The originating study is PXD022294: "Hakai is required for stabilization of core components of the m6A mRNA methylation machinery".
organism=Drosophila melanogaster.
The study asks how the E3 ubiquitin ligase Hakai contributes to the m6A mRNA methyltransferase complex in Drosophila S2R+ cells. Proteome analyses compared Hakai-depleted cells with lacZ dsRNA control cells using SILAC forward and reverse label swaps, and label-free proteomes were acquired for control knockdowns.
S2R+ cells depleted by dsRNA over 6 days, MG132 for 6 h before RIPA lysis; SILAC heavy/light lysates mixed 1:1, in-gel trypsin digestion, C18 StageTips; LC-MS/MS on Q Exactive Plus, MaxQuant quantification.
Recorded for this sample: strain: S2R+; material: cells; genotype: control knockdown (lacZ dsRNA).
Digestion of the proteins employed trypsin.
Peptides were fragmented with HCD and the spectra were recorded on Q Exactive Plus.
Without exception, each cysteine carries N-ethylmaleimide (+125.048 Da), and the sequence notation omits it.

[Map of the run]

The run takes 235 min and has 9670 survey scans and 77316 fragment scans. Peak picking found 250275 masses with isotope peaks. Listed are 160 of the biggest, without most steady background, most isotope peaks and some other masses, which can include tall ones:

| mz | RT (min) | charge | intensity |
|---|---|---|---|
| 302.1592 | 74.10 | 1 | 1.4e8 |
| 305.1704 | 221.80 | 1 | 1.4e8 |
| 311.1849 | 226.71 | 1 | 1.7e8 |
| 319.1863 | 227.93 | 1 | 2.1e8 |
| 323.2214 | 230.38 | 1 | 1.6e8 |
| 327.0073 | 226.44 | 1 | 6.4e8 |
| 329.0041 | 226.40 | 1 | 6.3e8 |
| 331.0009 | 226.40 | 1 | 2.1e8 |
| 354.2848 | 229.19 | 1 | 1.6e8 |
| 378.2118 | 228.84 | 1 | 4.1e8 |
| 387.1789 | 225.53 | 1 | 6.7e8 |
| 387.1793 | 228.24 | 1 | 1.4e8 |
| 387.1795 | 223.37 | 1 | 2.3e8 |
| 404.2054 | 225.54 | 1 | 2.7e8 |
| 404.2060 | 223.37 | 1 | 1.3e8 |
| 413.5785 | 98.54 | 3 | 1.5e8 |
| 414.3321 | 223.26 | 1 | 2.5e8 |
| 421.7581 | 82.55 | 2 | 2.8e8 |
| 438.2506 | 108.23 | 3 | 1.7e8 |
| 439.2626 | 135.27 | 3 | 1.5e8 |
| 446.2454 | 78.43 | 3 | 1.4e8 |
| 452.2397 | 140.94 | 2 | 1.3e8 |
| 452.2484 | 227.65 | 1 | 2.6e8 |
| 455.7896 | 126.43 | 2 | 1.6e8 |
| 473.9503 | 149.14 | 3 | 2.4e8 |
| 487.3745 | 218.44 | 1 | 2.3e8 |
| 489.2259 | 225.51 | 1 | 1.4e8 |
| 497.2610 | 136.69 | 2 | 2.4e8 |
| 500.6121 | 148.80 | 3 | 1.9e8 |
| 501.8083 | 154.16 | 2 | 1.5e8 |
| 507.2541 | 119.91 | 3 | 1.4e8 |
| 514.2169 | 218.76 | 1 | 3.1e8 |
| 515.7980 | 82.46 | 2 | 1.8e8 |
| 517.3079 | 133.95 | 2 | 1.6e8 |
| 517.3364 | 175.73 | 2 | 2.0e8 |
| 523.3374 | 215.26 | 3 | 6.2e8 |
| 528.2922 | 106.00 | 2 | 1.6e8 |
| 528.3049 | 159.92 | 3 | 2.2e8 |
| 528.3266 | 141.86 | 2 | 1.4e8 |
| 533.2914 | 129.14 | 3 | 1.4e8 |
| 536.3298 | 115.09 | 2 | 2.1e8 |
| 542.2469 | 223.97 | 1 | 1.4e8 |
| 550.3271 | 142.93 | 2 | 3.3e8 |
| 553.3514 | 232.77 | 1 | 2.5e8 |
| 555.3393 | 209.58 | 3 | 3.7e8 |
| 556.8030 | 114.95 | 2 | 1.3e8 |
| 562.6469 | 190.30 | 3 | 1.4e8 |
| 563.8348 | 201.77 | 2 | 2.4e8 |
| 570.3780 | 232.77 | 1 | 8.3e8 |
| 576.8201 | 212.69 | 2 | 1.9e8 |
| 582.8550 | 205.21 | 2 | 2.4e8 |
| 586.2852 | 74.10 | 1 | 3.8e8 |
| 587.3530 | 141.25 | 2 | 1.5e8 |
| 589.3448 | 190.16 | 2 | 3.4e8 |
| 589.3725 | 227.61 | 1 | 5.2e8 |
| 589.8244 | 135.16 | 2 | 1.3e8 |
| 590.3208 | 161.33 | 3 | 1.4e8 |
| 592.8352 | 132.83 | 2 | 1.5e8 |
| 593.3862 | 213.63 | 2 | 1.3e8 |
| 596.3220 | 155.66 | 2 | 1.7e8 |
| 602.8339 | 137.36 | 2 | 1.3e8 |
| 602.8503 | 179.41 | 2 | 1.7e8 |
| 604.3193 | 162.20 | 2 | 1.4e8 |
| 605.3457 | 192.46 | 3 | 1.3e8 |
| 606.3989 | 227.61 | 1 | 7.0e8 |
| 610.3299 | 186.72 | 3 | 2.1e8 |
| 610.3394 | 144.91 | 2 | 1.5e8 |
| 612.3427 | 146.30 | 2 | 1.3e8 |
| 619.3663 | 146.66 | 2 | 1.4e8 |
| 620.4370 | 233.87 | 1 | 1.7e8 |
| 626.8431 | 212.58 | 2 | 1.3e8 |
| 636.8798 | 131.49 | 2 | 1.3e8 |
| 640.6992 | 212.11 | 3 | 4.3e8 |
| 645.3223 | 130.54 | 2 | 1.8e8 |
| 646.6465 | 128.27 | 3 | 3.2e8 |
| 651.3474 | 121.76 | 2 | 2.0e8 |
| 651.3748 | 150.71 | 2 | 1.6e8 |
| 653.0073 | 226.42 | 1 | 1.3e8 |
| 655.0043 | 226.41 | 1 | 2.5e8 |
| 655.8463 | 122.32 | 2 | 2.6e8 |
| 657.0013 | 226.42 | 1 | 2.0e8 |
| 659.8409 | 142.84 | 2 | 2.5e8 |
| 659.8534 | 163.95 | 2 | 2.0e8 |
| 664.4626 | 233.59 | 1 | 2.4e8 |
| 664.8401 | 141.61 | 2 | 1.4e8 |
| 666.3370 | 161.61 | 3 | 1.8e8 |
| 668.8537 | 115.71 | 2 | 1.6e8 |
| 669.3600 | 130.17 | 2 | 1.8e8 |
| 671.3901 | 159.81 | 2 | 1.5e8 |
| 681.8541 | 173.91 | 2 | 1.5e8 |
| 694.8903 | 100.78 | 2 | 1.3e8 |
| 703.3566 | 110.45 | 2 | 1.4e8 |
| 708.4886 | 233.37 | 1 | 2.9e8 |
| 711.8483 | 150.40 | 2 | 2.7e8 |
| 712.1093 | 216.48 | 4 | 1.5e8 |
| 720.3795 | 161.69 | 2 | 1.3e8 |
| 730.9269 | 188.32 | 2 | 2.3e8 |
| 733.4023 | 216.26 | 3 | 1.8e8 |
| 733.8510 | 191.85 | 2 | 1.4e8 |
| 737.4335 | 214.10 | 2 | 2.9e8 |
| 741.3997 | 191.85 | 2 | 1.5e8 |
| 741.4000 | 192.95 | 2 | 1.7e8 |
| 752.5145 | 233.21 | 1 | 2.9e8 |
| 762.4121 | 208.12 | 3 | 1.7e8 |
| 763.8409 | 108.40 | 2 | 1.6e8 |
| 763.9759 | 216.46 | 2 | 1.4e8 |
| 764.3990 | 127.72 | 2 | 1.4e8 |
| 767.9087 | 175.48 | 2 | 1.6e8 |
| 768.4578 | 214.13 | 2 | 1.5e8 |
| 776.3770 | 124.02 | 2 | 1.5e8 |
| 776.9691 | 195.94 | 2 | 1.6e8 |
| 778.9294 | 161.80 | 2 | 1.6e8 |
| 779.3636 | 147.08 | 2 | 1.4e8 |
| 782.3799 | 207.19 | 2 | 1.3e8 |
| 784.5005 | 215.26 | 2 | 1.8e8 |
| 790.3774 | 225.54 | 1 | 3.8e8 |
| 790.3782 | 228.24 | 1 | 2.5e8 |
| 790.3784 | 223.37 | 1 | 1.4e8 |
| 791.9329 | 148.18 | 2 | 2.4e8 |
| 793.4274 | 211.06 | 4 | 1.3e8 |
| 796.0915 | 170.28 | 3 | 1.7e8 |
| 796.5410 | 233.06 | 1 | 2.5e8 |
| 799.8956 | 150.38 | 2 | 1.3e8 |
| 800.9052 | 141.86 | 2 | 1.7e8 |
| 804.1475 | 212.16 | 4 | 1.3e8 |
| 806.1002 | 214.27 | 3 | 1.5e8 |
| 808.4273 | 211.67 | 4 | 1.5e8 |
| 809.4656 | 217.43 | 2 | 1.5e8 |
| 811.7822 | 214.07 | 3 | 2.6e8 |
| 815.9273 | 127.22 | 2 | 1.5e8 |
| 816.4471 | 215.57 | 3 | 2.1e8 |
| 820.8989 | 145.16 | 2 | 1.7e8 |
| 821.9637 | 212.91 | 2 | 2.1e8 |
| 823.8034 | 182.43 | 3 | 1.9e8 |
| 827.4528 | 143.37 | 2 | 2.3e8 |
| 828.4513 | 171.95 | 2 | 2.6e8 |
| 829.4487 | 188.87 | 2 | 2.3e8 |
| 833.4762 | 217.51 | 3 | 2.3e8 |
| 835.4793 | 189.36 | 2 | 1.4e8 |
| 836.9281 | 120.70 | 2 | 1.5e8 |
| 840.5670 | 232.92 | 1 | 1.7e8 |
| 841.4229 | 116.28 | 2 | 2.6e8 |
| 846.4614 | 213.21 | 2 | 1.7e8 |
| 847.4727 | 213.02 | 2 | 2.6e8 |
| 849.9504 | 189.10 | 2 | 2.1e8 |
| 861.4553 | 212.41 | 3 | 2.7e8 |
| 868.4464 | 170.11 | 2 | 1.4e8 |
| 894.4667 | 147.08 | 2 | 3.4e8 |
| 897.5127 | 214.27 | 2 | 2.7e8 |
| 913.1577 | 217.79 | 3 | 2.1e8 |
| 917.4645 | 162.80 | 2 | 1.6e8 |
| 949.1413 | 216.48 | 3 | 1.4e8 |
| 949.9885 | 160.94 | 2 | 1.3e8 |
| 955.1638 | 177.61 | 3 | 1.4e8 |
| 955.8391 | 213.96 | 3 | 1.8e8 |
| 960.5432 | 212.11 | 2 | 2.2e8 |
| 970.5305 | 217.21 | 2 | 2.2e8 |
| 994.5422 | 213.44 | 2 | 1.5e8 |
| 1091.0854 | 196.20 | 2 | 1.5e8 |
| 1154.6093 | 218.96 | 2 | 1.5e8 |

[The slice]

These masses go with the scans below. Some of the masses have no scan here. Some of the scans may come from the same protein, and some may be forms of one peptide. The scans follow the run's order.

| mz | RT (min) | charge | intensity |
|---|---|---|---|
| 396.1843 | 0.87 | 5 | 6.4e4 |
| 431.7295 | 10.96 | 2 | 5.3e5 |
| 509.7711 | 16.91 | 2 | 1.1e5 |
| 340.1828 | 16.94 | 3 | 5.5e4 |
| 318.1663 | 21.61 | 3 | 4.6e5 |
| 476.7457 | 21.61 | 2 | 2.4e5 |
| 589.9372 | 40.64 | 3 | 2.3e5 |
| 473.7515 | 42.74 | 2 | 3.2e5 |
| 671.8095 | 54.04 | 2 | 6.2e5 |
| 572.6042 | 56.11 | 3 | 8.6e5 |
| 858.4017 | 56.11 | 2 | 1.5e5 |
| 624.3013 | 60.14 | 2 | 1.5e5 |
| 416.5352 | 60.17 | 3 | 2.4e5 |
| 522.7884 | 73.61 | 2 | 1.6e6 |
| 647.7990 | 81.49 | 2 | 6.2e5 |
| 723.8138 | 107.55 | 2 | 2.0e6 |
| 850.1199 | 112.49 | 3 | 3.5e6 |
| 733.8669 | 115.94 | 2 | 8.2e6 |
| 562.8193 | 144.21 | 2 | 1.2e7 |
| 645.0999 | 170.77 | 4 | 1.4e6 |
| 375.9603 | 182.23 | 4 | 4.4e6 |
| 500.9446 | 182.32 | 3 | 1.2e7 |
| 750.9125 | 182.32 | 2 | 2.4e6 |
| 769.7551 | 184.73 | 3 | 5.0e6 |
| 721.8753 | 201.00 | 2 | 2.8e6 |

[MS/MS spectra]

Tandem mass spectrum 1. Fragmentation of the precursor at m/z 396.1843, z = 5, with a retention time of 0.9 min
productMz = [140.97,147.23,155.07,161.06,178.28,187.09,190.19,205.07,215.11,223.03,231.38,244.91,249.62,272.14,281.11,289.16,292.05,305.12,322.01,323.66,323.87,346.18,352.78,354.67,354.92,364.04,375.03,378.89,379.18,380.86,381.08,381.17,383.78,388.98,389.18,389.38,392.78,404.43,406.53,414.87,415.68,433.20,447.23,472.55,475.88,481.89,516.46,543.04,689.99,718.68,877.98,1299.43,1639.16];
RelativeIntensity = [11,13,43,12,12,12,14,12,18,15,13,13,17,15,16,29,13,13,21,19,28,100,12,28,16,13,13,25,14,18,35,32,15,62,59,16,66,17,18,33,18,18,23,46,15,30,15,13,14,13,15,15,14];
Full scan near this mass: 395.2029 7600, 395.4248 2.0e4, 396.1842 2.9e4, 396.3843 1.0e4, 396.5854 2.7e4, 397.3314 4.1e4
Fragment matches: y3+ +GGR (289.16); y4+ +G (346.18); y5+ +T (447.23); b5++ (323.66); b6++ +D (381.17); b12+++ (481.89); y2-NH3+ (215.11); y3-NH3+ (272.14); b7-H2O++ (415.68); precursor-NH3^5 (392.78)
Plausible peptides: {"HKQHDDSKDQSHSTGGGR": 0.90}

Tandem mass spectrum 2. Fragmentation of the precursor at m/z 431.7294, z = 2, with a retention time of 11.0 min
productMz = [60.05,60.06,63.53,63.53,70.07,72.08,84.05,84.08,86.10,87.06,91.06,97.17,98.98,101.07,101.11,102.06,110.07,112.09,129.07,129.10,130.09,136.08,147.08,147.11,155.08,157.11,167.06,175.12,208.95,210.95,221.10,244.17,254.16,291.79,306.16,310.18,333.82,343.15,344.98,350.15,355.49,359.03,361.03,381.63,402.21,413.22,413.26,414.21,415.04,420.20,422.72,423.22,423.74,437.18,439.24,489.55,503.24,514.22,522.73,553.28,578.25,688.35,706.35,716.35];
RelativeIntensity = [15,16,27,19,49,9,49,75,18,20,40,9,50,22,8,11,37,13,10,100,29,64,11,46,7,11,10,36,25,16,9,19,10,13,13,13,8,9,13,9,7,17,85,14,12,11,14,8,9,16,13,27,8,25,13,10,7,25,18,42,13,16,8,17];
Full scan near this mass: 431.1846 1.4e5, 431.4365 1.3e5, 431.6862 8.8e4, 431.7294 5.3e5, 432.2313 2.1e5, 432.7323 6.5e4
Fragment matches: y1+ +K (147.11); y2+ +Y (310.18); y6+ (706.35); b2+ +RP (254.16); b4+ +GQ (439.24); b5+ +N (553.28); b6+ +Y (716.35); y1-H2O+ (129.10); y1-NH3+ (130.09); a6+ (688.35); precursor-H2O++ (422.72); precursor-NH3++ (423.22); imm P (70.07); imm Q-NH3 (84.05); imm K-NH3 (84.08); imm N (87.06); imm Q (101.07); imm K (101.11); imm R-NH3 (112.09); imm Y (136.08)
Plausible peptides: {"RPGQNYK": 0.99}

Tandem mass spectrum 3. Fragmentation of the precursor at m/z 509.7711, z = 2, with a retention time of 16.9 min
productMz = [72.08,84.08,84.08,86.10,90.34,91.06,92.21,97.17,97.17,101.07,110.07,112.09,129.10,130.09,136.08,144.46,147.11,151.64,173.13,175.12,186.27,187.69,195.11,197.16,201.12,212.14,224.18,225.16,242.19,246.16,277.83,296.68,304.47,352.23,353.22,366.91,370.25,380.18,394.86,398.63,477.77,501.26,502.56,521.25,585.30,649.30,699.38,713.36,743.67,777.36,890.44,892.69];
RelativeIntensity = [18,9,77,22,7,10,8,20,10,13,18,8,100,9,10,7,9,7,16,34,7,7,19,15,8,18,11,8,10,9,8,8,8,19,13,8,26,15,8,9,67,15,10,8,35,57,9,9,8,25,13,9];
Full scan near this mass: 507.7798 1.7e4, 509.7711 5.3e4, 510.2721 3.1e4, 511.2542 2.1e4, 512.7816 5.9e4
Fragment matches: y1+ +R (175.12); y5+ (649.30); y6+ +Q (777.36); y7+ +L (890.44); b2+ +KL (242.19); b3+ +Q (370.25); y5-CH4SO+ (585.30); y6-CH4SO+ (713.36); y6-H2O++ (380.18); b2-H2O+ (224.18); b2-NH3+ (225.16); b3-H2O+ (352.23); b3-NH3+ (353.22); precursor-CH4SO++ (477.77); precursor-NH3++ (501.26); imm K-NH3 (84.08); imm L/I (86.10); imm Q (101.07); imm R-NH3 (112.09)
Plausible peptides: {"KLQPTM(+15.99)ER": 0.99}

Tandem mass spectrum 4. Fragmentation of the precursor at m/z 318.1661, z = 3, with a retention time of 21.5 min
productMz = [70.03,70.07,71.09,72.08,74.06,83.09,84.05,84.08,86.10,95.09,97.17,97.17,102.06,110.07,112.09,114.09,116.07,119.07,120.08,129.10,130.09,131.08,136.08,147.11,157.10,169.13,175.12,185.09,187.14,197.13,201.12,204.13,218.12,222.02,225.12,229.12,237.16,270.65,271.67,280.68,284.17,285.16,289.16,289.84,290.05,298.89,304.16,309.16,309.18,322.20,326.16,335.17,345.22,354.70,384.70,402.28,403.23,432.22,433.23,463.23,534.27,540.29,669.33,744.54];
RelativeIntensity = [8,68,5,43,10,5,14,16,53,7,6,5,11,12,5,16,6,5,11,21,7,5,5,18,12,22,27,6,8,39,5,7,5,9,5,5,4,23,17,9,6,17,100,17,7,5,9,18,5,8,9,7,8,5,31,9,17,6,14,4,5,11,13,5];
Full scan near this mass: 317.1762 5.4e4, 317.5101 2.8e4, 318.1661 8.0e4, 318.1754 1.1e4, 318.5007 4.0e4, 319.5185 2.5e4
Fragment matches: y1+ +R (175.12); y2+ +E (304.16); y3+ +V (403.23); y4+ +H (540.29); y4++ (270.65); y5+ +E (669.33); y5++ (335.17); y6++ +V (384.70); y7++ +P (433.23); y7+++ (289.16); b2+ +SP (185.09); y5-H2O++ (326.16); a2+ (157.10); internal PVEH (463.23); imm P (70.07); imm V (72.08); imm E-H2O (84.05); imm E (102.06); imm H (110.07); imm R-NH3 (112.09)
Plausible peptides: {"SPVEHVER": 0.99}

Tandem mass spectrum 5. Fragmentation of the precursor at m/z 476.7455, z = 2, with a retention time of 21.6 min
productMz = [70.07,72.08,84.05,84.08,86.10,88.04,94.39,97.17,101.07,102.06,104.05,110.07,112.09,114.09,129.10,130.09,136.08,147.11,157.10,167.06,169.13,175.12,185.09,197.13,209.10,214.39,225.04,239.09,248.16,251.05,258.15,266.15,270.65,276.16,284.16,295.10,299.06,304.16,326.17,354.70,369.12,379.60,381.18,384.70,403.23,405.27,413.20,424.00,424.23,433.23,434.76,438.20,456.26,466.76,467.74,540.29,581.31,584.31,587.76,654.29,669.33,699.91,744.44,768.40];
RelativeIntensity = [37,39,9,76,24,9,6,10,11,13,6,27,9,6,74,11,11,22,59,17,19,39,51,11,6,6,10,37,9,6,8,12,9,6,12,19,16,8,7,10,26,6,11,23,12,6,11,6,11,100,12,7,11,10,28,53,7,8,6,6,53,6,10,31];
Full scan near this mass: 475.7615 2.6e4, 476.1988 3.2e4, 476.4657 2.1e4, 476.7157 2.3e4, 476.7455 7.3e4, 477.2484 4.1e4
The same neutral mass as scan 4, in a different charge state and at about the same time. The peaks in common include that scan's y1+, y2+, y3+, y4+, y4++, y5+, y6++ and y7++.
Fragment matches: y1+ +R (175.12); y2+ +E (304.16); y3+ +V (403.23); y4+ +H (540.29); y4++ (270.65); y5+ +E (669.33); y6+ +V (768.40); y6++ (384.70); y7++ +P (433.23); b2+ +SP (185.09); b3+ +V (284.16); b4+ +E (413.20); y5-H2O++ (326.17); y7-H2O++ (424.23); b3-H2O+ (266.15); a2+ (157.10); precursor-H2O++ (467.74); internal PV-CO (169.13); internal PV (197.13); imm P (70.07); imm V (72.08); imm E-H2O (84.05); imm E (102.06); imm H (110.07); imm R-NH3 (112.09)
Plausible peptides: {"SPVEHVER": 0.99}

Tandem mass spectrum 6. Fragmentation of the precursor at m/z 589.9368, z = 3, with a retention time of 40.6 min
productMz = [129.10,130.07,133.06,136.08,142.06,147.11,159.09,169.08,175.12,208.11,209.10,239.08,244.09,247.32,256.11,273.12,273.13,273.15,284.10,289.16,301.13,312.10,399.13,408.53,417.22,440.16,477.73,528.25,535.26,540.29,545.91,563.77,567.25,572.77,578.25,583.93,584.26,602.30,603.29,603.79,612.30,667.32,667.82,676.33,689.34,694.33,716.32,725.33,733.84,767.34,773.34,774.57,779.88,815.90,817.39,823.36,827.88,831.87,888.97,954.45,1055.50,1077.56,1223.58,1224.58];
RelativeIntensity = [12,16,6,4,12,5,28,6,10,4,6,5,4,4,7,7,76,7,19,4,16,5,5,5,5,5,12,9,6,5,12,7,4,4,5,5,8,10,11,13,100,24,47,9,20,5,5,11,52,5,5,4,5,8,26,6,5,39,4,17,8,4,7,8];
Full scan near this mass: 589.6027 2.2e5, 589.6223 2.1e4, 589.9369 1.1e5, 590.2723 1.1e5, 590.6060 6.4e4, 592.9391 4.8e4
Fragment matches: y1+ +R (175.12); y3+ +GG (289.16); y4+ +Q (417.22); y6+ +GQ (602.30); y7+ +S (689.34); y8+ +Q (817.39); y9+ +H (954.45); y9++ (477.73); y10+ +T (1055.50); y10++ (528.25); y11++ +A (563.77); y12+ +P (1223.58); y12++ (612.30); y13++ +Q (676.33); y14++ +D (733.84); b2+ +NW (301.13); y12-H2O++ (603.29); y12-NH3++ (603.79); y13-H2O++ (667.32); y13-NH3++ (667.82); y14-NH3++ (725.33); b2-NH3+ (284.10); b3-NH3+ (399.13); a2+ (273.13); precursor-NH3+++ (583.93); internal DQ (244.09); internal QSG (273.12); internal PATHQ (535.26); imm W (159.09); precursor-NH3+++ isotope (584.26); y12+ isotope (1224.58)
Plausible peptides: {"NWDQPATHQSGQQGGR isolated at M+1": 0.99}

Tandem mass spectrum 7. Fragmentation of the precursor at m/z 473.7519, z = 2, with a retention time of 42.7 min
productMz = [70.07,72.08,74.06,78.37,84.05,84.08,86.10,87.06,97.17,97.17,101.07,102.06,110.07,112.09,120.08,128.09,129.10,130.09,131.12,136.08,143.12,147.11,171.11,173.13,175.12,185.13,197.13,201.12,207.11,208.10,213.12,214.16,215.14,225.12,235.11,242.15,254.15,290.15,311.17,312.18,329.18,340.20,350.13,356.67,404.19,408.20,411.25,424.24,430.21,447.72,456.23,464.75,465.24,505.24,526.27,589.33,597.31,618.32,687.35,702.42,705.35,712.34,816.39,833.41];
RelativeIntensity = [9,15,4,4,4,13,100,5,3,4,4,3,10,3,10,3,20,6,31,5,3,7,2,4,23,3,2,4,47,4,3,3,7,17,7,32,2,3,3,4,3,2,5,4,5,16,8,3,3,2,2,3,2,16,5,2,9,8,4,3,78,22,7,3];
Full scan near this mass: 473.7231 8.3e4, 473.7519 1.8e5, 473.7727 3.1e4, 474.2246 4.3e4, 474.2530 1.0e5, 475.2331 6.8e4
Fragment matches: y1+ +R (175.12); y2+ +D (290.15); y3+ +N (404.19); y4+ +T (505.24); y5+ +L (618.32); y6+ +S (705.35); y7+ +Q (833.41); b2+ +LQ (242.15); b3+ +S (329.18); y6-H2O+ (687.35); y7-NH3+ (816.39); y7-H2O++ (408.20); b2-NH3+ (225.12); b3-H2O+ (311.17); a2+ (214.16); precursor-H2O++ (464.75); precursor-NH3++ (465.24); internal SL-CO (173.13); internal LT-H2O (197.13); internal SL (201.12); internal LT (215.14); imm T (74.06); imm Q-NH3 (84.05); imm L/I (86.10); imm N (87.06); imm Q (101.07); imm R-NH3 (112.09)
Plausible peptides: {"LQSLTNDR": 0.99}

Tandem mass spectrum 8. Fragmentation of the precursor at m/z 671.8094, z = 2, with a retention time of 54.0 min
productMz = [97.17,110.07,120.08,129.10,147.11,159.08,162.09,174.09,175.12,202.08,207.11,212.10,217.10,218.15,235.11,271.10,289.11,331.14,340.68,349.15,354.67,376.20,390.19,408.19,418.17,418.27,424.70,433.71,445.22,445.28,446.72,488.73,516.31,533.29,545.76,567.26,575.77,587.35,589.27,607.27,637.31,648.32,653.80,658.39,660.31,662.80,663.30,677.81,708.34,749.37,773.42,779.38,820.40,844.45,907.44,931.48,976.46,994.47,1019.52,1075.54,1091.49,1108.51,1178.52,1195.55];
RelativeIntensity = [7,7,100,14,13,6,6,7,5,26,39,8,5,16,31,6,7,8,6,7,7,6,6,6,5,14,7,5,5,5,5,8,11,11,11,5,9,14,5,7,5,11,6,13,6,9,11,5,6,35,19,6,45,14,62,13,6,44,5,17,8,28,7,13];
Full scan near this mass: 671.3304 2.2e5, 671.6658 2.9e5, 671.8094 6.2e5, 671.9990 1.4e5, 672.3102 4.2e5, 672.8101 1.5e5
Fragment matches: y1+ +K (147.11); y2+ +A (218.15); y4+ +SI (418.27); y5+ +D (533.29); y6+ +D (648.32); y7+ +T (749.37); y8+ +A (820.40); y9+ +S (907.44); y10+ +S (994.47); y11+ +N (1108.51); y12+ +S (1195.55); b2+ +FS (235.11); b3+ +N (349.15); y1-H2O+ (129.10); y9-H2O++ (445.22); y10-H2O+ (976.46); y10-H2O++ (488.73); y11-NH3+ (1091.49); y11-H2O++ (545.76); y12-H2O++ (589.27); b2-H2O+ (217.10); b3-H2O+ (331.14); b4-H2O+ (418.17); a2+ (207.11); precursor-H2O++ (662.80); precursor-NH3++ (663.30); internal SA (159.08); internal SN-CO (174.09); internal SN (202.08); internal SNS-H2O (271.10); internal SNS (289.11); imm F (120.08)
Plausible peptides: {"FSNSSATDDSIAK": 0.99}
Probable co-eluting peptide: HGKNEAAASAGSSADAAAANIK, charge 3, m/z 671.33; its peaks: y4+ (445.28); y5+ (516.31); y6+ (587.35); b6+ (637.31); y7+ (658.39); b7+ (708.34); y8+ (773.42); b8+ (779.38); y9+ (844.45); y10+ (931.48); y12+ (1075.54)

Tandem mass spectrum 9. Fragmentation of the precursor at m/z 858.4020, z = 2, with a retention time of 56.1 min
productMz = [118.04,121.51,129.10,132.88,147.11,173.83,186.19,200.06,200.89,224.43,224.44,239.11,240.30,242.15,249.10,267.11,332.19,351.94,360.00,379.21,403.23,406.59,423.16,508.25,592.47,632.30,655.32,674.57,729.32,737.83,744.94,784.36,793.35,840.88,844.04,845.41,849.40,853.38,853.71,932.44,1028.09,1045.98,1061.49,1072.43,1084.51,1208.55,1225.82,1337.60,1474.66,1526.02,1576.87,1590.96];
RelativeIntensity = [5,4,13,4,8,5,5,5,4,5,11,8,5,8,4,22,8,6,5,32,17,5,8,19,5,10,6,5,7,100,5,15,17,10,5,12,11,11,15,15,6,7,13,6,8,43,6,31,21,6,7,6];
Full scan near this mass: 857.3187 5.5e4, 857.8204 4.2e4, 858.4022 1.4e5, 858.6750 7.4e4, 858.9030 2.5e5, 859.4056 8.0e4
Fragment matches: y1+ +K (147.11); y3+ +NA (332.19); y4+ +A (403.23); y6+ +ND (632.30); y8+ +NV (845.41); y9+ +S (932.44); y10+ +E (1061.49); y11+ +F (1208.55); y12+ +E (1337.60); y13+ +H (1474.66); y13++ (737.83); b2+ +IQ (242.15); b3+ +H (379.21); b4+ +E (508.25); b5+ +F (655.32); b6+ +E (784.36); b9+ +SNV (1084.51); y1-H2O+ (129.10); y13-NH3++ (729.32); y14-NH3++ (793.35); precursor-H2O++ (849.40); internal HE-CO (239.11); internal HE-H2O (249.10); internal HE (267.11)
Plausible peptides: {"IQHEFESNVNDANAK": 0.99}

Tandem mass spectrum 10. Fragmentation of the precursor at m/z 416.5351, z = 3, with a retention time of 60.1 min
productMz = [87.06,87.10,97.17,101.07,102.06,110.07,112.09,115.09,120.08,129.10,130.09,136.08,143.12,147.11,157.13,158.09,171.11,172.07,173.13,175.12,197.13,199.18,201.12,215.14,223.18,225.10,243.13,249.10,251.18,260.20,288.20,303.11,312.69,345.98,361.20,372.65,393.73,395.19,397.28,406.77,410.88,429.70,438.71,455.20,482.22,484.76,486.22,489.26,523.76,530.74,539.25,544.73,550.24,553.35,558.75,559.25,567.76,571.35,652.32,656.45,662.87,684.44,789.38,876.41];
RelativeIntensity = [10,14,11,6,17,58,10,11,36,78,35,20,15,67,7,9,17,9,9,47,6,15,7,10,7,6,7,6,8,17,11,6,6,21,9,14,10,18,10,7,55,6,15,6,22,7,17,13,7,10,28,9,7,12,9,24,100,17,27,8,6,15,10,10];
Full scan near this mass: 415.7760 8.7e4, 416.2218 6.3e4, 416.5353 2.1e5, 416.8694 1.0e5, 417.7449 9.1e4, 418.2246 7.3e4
Fragment matches: y1+ +R (175.12); y2+ +W (361.20); y3+ +Q (489.26); y4+ +Y (652.32); y5+ +H (789.38); y5++ (395.19); y6+ +S (876.41); y6++ (438.71); y7++ +S (482.22); y8++ +N (539.25); y9++ +G (567.76); b2+ +LG (171.11); y1-NH3+ (158.09); y6-H2O++ (429.70); y8-NH3++ (530.74); y9-H2O++ (558.75); y9-NH3++ (559.25); a2+ (143.12); internal GN (172.07); internal SH (225.10); imm N (87.06); imm Q (101.07); imm H (110.07); imm R-NH3 (112.09); imm Y (136.08)
Plausible peptides: {"LGNSSHYQWR": 0.99}

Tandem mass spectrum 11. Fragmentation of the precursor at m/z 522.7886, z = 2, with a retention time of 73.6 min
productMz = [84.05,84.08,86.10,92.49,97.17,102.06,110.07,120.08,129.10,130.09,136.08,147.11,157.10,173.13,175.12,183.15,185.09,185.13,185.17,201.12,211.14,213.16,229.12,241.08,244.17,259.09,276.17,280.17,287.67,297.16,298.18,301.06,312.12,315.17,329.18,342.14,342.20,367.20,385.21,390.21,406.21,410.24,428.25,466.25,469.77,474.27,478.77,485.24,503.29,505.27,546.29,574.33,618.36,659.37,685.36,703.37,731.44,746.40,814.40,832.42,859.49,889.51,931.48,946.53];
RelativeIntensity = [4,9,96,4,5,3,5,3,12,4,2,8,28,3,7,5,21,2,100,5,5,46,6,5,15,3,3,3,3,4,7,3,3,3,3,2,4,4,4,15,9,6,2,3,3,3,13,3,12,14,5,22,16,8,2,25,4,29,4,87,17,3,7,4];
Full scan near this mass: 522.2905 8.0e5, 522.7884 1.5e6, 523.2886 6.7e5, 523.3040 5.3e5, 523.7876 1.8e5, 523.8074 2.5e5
Fragment matches: y1+ +R (175.12); y2+ +T (276.17); y3+ +N (390.21); y4+ +L (503.29); y5+ +A (574.33); y5++ (287.67); y6+ +E (703.37); y7+ +E (832.42); y8+ +V (931.48); y8++ (466.25); b2+ +LV (213.16); b3+ +E (342.20); y6-H2O+ (685.36); y7-H2O+ (814.40); a2+ (185.17); internal AL (185.13); internal VE-CO (201.12); internal VE (229.12); internal EE-H2O (241.08); internal EE (259.09); internal LNT (329.18); imm E-H2O (84.05); imm L/I (86.10); imm E (102.06)
Plausible peptides: {"LVEEALNTR": 0.99}

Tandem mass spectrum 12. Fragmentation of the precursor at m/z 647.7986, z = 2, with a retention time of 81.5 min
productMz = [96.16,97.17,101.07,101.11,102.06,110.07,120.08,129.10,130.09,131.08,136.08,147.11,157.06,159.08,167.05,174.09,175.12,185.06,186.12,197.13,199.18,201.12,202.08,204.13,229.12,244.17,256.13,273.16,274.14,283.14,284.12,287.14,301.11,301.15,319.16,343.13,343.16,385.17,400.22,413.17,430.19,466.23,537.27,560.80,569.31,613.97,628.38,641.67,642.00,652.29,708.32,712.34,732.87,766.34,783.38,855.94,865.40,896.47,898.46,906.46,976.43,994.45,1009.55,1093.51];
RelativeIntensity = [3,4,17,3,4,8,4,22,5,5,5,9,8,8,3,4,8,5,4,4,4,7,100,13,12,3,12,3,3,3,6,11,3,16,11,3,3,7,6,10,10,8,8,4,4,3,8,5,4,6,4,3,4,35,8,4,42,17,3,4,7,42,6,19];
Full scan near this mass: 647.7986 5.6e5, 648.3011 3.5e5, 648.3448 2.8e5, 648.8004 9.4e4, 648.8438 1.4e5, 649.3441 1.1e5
Fragment matches: y1+ +K (147.11); y2+ +G (204.13); y3+ +D (319.16); y4+ +F (466.23); y5+ +A (537.27); y6+ +D (652.29); y7+ +N (766.34); y8+ +V (865.40); y9+ +E (994.45); y10+ +V (1093.51); b2+ +SN (202.08); b3+ +V (301.15); b4+ +E (430.19); b9+ (976.43); y1-H2O+ (129.10); y1-NH3+ (130.09); y2-H2O+ (186.12); b2-NH3+ (185.06); b3-H2O+ (283.14); b3-NH3+ (284.12); b4-NH3+ (413.17); a2+ (174.09); a3+ (273.16); internal VE-CO (201.12); internal VE (229.12); internal NDA (301.11); internal NVE (343.16); imm K (101.11); imm E (102.06); imm F (120.08)
Plausible peptides: {"SNVEVNDAFDGK": 0.99}

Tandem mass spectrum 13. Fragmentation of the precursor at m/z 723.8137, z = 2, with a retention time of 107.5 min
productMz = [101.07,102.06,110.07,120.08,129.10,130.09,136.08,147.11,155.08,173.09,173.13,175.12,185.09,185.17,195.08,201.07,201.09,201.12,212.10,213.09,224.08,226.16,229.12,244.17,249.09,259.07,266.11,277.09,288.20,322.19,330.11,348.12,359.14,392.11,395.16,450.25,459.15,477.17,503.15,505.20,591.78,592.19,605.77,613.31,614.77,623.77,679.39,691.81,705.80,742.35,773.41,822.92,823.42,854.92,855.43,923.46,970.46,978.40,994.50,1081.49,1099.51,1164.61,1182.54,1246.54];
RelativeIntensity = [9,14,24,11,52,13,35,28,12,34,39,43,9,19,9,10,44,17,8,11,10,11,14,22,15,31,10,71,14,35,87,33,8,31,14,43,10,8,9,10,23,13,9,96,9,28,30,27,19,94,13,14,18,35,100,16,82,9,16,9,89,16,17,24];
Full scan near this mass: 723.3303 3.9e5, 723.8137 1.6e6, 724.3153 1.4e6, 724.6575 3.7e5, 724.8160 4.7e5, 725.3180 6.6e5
Fragment matches: y1+ +R (175.12); y2+ +F (322.19); y3+ +Q (450.25); y4+ +Y (613.31); y5+ +E (742.35); y6+ +L (855.43); y7+ +D (970.46); y8+ +E (1099.51); y9+ +M(+15.99) (1246.54); y9++ (623.77); b2+ +AE (201.09); b3+ +M(+15.99) (348.12); b4+ +E (477.17); b5+ +D (592.19); y8-H2O+ (1081.49); y9-CH4SO+ (1182.54); y9-CH4SO++ (591.78); y9-H2O++ (614.77); b3-H2O+ (330.11); b4-H2O+ (459.15); a2+ (173.09); precursor-CH4SO++ (691.81); internal DL-CO (201.12); internal DL (229.12); internal EM(+15.99)-CO (249.09); internal EM(+15.99)-H2O (259.07); internal EM(+15.99) (277.09); internal M(+15.99)ED (392.11); internal M(+15.99)EDL (505.20); imm Q (101.07); imm E (102.06); imm F (120.08); imm Y (136.08)
Plausible peptides: {"AEM(+15.99)EDLEYQFR": 0.99}

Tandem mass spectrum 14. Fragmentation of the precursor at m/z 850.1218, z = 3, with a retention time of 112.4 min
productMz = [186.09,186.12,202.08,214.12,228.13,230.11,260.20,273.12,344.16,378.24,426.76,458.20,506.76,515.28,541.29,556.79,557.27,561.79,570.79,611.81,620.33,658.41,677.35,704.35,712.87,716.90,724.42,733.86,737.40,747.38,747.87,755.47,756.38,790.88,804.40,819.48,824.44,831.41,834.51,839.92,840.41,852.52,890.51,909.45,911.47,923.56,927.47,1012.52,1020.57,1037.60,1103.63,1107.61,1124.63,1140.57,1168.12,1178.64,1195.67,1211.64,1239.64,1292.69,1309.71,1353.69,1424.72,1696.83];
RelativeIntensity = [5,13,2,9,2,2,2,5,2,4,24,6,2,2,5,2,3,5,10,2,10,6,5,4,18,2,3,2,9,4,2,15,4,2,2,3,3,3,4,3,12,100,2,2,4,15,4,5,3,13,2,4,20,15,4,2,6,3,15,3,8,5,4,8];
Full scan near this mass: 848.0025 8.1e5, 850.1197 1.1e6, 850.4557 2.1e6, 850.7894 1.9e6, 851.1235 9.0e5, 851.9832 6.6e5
Fragment matches: y2+ +LK (260.20); y6+ (658.41); y7+ +P (755.47); y7++ (378.24); y8+ +P (852.52); y8++ (426.76); y9+ +A (923.56); y10+ +N (1037.60); y11+ +S (1124.63); y12+ +A (1195.67); y13+ +N (1309.71); y23++ (1168.12); b2+ +NV (214.12); b5+ +GNR (541.29); b7+ +PV (737.40); b8+ +S (824.44); b9+ +S (911.47); b10+ +T (1012.52); b10++ (506.76); b11+ +Q (1140.57); b11++ (570.79); b12+ +V (1239.64); b12++ (620.33); b13+ +N (1353.69); b13++ (677.35); b14+ +A (1424.72); b14++ (712.87); b15++ +S (756.38); b17+ +NA (1696.83); y8-H2O+ (834.51); y10-NH3+ (1020.57); y11-NH3+ (1107.61); y12-NH3+ (1178.64); y13-NH3+ (1292.69); b11-H2O++ (561.79); b12-NH3++ (611.81); b14-NH3++ (704.35); b15-H2O++ (747.38); b15-NH3++ (747.87); b16-H2O++ (804.40); b17-H2O++ (839.92); b17-NH3++ (840.41); a2+ (186.12); a12+ (1211.64); internal NA (186.09); internal SN (202.08); internal QV (228.13); internal TQ (230.11); internal NAS (273.12); internal ASNA (344.16)
Plausible peptides: {"NVGNRPVSSTQVNASNAPPPTSLLK": 0.99}

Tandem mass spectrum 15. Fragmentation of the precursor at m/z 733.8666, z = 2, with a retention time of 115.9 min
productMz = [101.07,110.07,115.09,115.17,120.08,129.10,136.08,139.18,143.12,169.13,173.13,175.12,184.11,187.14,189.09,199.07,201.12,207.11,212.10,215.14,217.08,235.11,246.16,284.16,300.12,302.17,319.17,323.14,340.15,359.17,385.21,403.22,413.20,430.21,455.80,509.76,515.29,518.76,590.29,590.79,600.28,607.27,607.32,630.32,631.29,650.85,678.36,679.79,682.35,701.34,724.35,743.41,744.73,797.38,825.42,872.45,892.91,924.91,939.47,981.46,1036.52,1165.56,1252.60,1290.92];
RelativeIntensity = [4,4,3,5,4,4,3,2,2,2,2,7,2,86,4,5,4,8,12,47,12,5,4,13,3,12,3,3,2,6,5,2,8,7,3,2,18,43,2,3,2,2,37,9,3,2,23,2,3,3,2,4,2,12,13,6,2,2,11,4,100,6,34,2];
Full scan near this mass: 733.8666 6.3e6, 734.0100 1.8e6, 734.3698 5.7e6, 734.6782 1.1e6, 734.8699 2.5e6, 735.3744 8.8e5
Fragment matches: y1+ +R (175.12); y2+ +A (246.16); y5+ +PTY (607.32); y6+ +A (678.36); y7+ +F (825.42); y8+ +N (939.47); y9+ +P (1036.52); y9++ (518.76); y10+ +E (1165.56); y11+ +S (1252.60); b2+ +TI (215.14); b3+ +S (302.17); y5-NH3+ (590.29); y9-H2O++ (509.76); b3-H2O+ (284.16); b4-H2O+ (413.20); a2+ (187.14); internal IS-CO (173.13); internal PN-CO (184.11); internal SE-CO (189.09); internal SE-H2O (199.07); internal IS (201.12); internal YA-CO (207.11); internal PN (212.10); internal SE (217.08); internal YA (235.11); internal PNF (359.17); internal PNFA (430.21); imm F (120.08); imm Y (136.08)
Plausible peptides: {"TISEPNFAPTYAR": 0.99}

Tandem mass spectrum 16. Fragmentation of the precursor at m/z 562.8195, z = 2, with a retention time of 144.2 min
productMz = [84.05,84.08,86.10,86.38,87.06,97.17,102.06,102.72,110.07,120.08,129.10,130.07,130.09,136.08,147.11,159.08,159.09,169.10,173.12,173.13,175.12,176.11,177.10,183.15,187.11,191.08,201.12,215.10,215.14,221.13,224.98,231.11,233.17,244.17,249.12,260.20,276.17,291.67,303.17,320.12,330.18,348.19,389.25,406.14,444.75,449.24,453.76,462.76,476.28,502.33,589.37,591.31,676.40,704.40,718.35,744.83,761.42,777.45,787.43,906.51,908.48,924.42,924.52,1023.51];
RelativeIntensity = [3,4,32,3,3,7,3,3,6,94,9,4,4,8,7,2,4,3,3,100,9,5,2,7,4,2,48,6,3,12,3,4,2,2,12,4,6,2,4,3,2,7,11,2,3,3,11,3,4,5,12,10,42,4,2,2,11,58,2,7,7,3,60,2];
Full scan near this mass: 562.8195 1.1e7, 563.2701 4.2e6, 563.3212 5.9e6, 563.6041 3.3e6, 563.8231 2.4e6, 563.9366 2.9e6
Fragment matches: y1+ +R (175.12); y2+ +T (276.17); y3+ +I (389.25); y4+ +L (502.33); y5+ +S (589.37); y6+ +S (676.40); y7+ +T (777.45); y8+ +F (924.52); y8++ (462.76); b2+ +SL (201.12); b3+ +F (348.19); b4+ +T (449.24); y8-H2O+ (906.51); y8-H2O++ (453.76); b3-H2O+ (330.18); a2+ (173.13); internal IT (215.14); internal FT-CO (221.13); internal FT-H2O (231.11); internal FT (249.12); imm L/I (86.10); imm F (120.08)
Plausible peptides: {"SLFTSSLITR": 0.99}
Probable co-eluting peptide: VDFGIDLTSR, charge 2, m/z 561.79; its peaks: b2+ (215.10); y4+ (476.28); y5+ (591.31); y6+ (704.40); y7+ (761.42); y8+ (908.48); y9+ (1023.51)

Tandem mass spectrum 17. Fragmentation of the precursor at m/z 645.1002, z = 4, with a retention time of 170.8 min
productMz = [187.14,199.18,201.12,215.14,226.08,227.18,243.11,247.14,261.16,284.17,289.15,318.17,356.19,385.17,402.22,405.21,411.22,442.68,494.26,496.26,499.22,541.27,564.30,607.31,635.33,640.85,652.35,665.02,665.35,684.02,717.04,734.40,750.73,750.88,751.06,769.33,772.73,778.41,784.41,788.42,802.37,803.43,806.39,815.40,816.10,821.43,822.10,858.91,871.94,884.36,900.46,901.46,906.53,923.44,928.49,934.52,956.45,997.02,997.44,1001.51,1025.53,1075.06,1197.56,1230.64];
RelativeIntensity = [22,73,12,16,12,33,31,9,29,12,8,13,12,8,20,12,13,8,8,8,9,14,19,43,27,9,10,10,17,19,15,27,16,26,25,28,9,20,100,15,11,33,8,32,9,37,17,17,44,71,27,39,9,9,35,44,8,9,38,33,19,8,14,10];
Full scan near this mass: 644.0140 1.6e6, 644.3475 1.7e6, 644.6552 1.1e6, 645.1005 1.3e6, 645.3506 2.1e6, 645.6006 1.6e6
Fragment matches: y7++ (494.26); y9++ +PE (607.31); y9+++ (405.21); y12++ +SSL (750.88); y13++ +E (815.40); y14++ +L (871.94); y15++ +L (928.49); y16++ +H (997.02); y16+++ (665.02); y17++ +G (1025.53); y17+++ (684.02); y18++ +V (1075.06); y18+++ (717.04); y19+++ +T (750.73); y20+++ +T (784.41); y21+++ +L (822.10); b2+ +LL (227.18); y13-H2O++ (806.39); a2+ (199.18); internal LT-CO (187.14); internal TV (201.12); internal LT (215.14); y16+++ isotope (665.35); y19+++ isotope (751.06)
Plausible peptides: {"LLTTVGHLLESSLPEHYQLRDR": 0.99}
Probable co-eluting peptide: RFM(+15.99)LAVSLLDCGEAHK, charge 3, m/z 644.32; its peaks: y2+ (284.17); y5+ (541.27); b4+ (564.30); b5+ (635.33); b6+ (734.40); y6+ (769.33); b7+ (821.43); y7+ (884.36); b8+ (934.52); y8+ (997.44); y10+ (1197.56)

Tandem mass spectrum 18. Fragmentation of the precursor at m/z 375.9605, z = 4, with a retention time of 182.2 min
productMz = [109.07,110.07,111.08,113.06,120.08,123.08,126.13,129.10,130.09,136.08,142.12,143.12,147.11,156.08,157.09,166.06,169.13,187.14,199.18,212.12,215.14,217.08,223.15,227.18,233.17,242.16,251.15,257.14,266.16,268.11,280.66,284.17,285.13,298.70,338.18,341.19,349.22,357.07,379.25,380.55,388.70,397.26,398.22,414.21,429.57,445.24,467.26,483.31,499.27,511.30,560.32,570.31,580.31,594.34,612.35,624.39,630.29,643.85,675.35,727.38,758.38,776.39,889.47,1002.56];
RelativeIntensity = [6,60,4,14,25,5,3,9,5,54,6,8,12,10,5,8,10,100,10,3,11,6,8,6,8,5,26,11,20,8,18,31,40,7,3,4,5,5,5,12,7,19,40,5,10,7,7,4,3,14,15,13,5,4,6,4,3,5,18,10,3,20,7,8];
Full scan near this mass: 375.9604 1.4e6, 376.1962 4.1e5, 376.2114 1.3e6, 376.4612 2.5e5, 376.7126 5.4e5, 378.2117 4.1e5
Fragment matches: y1+ +K (147.11); y2+ +H (284.17); y3+ +L (397.26); y4+ +Y (560.32); y4++ (280.66); y5+ +D (675.35); y5++ (338.18); y6+ +T (776.39); y6++ (388.70); y7+ +L (889.47); y7++ (445.24); y8+ +L (1002.56); y9++ +H (570.31); y9+++ (380.55); y10++ +F (643.85); y10+++ (429.57); y11+++ +L (467.26); b2+ +TL (215.14); b4+ +FH (499.27); b5+ +L (612.35); y1-H2O+ (129.10); y1-NH3+ (130.09); y2-H2O+ (266.16); y3-H2O+ (379.25); y6-H2O+ (758.38); b5-H2O+ (594.34); a2+ (187.14); internal LL-CO (199.18); internal TD (217.08); internal HL-CO (223.15); internal LL (227.18); internal HL (251.15); internal FH-CO (257.14); internal FH (285.13); internal LFH (398.22); internal YLH (414.21); internal LFHL (511.30); imm H (110.07); imm F (120.08); imm Y (136.08)
Plausible peptides: {"TLFHLLTDYLHK": 0.99}

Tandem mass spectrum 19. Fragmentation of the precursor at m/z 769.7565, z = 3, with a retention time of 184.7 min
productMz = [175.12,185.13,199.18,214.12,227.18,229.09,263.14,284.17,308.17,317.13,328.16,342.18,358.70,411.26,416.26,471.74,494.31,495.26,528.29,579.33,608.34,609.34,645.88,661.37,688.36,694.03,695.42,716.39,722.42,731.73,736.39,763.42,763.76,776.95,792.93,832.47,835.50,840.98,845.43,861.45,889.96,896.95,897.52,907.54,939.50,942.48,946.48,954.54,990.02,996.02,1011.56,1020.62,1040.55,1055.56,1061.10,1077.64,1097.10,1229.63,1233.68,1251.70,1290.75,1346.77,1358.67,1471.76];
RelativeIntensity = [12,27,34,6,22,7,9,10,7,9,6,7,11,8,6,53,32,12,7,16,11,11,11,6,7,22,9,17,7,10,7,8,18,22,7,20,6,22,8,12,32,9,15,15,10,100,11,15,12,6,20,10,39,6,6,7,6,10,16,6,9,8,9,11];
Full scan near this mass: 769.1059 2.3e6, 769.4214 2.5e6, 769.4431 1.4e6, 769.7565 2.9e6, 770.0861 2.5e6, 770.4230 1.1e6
Fragment matches: y1+ +R (175.12); y3+ +QL (416.26); y4+ +Y (579.33); y5+ +H (716.39); y5++ (358.70); y6+ +E (845.43); y7+ +P (942.48); y7++ (471.74); y8+ +L (1055.56); y8++ (528.29); y10+ +SS (1229.63); y11+ +E (1358.67); y12+ +L (1471.76); y12++ (736.39); y13++ +L (792.93); y14++ +H (861.45); y15++ +G (889.96); y16++ +V (939.50); y17++ +T (990.02); y18++ +T (1040.55); y18+++ (694.03); y19++ +L (1097.10); y19+++ (731.73); b2+ +LL (227.18); b7+ (722.42); b8+ +L (835.50); b10+ +LE (1077.64); b12+ +SS (1251.70); b4-H2O+ (411.26); b12-H2O+ (1233.68); b13-H2O+ (1346.77); a2+ (199.18); precursor-H2O+++ (763.42); internal GHL (308.17); precursor-H2O+++ isotope (763.76)
Plausible peptides: {"LLTTVGHLLESSLPEHYQLR isolated at M+1": 0.99}

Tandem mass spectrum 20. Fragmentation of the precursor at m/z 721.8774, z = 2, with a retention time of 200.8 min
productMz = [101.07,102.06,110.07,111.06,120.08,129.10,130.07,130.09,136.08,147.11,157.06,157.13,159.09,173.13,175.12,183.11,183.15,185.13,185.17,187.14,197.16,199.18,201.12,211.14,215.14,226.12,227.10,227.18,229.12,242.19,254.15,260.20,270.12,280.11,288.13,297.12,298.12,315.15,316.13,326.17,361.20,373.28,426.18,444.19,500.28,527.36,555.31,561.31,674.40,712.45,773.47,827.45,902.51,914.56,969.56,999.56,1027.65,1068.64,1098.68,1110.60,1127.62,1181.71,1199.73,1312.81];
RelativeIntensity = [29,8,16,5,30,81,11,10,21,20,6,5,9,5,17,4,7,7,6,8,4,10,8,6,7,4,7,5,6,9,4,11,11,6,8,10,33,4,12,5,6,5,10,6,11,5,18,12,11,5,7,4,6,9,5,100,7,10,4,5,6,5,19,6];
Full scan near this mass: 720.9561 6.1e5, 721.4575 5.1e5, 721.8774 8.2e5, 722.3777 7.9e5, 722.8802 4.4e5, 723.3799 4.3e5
Fragment matches: y1+ +R (175.12); y2+ +W (361.20); y4+ +SI (561.31); y5+ +L (674.40); y6+ +V (773.47); y7+ +E (902.51); y8+ +P (999.56); y8++ (500.28); y9+ +Q (1127.62); b2+ +EW (316.13); b3+ +Q (444.19); y9-NH3+ (1110.60); y9-H2O++ (555.31); b2-H2O+ (298.12); b3-H2O+ (426.18); a1+ (102.06); a2+ (288.13); internal PEV (326.17); imm Q (101.07); imm W (159.09)
Plausible peptides: {"EWQPEVLSIWR": 0.99}
Probable co-eluting peptide: KITALEELAVIIK, charge 2, m/z 720.96; its peaks: y1+ (147.11); b2+ (242.19); y2+ (260.20); y3+ (373.28); b5+ (527.36); y8+ (914.56); b9+ (969.56); y9+ (1027.65); b10+ (1068.64); y10+ (1098.68); b11+ (1181.71); y11+ (1199.73); y12+ (1312.81)

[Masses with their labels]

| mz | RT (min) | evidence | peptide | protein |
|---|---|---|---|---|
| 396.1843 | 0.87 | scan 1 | HKQHDDSKDQSHSTGGGR | eIF4G2 |
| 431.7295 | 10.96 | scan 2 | RPGQNYK | eIF4G2 |
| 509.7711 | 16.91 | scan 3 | KLQPTM(+15.99)ER | eIF4G2 |
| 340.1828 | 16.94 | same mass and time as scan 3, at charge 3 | KLQPTM(+15.99)ER | eIF4G2 |
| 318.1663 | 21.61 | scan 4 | SPVEHVER | eIF4G2 |
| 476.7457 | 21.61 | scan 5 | SPVEHVER | eIF4G2 |
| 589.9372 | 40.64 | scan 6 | NWDQPATHQSGQQGGR isolated at M+1 | eIF4G2 |
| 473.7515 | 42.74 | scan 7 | LQSLTNDR | eIF4G2 |
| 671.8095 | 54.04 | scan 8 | FSNSSATDDSIAK | eIF4G2 |
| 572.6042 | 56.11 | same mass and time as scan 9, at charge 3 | IQHEFESNVNDANAK | eIF4G2 |
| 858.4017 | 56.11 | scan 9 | IQHEFESNVNDANAK | eIF4G2 |
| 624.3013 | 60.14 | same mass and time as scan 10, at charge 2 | LGNSSHYQWR | eIF4G2 |
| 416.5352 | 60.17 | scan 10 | LGNSSHYQWR | eIF4G2 |
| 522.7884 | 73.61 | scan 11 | LVEEALNTR | eIF4G2 |
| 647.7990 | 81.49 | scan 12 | SNVEVNDAFDGK | eIF4G2 |
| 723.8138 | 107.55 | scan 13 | AEM(+15.99)EDLEYQFR | eIF4G2 |
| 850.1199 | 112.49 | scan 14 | NVGNRPVSSTQVNASNAPPPTSLLK | eIF4G2 |
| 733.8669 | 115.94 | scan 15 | TISEPNFAPTYAR | eIF4G2 |
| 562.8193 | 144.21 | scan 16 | SLFTSSLITR | eIF4G2 |
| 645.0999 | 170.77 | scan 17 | LLTTVGHLLESSLPEHYQLRDR | eIF4G2 |
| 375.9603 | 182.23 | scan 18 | TLFHLLTDYLHK | eIF4G2 |
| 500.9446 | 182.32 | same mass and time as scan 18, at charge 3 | TLFHLLTDYLHK | eIF4G2 |
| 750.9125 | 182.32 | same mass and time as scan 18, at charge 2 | TLFHLLTDYLHK | eIF4G2 |
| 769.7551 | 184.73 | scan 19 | LLTTVGHLLESSLPEHYQLR isolated at M+1 | eIF4G2 |
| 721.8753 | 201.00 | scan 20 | EWQPEVLSIWR | eIF4G2 |

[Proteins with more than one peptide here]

- Scans 1, 2, 3, 4, 5, 6, 7, 8, 9, 10, 11, 12, 13, 14, 15, 16, 17, 18, 19 and 20: 19 peptides of Eukaryotic translation initiation factor 4G2, isoform A (eIF4G2, Q9VCH1). These scans cover residues 1318-1330, 1345-1369, 1372-1379, 1394-1404, 1420-1427, 1450-1471, 1517-1532, 1536-1553, 1607-1661, 1684-1695, 1704-1723, 1733-1744 and 1904-1911 of its 2072 residues.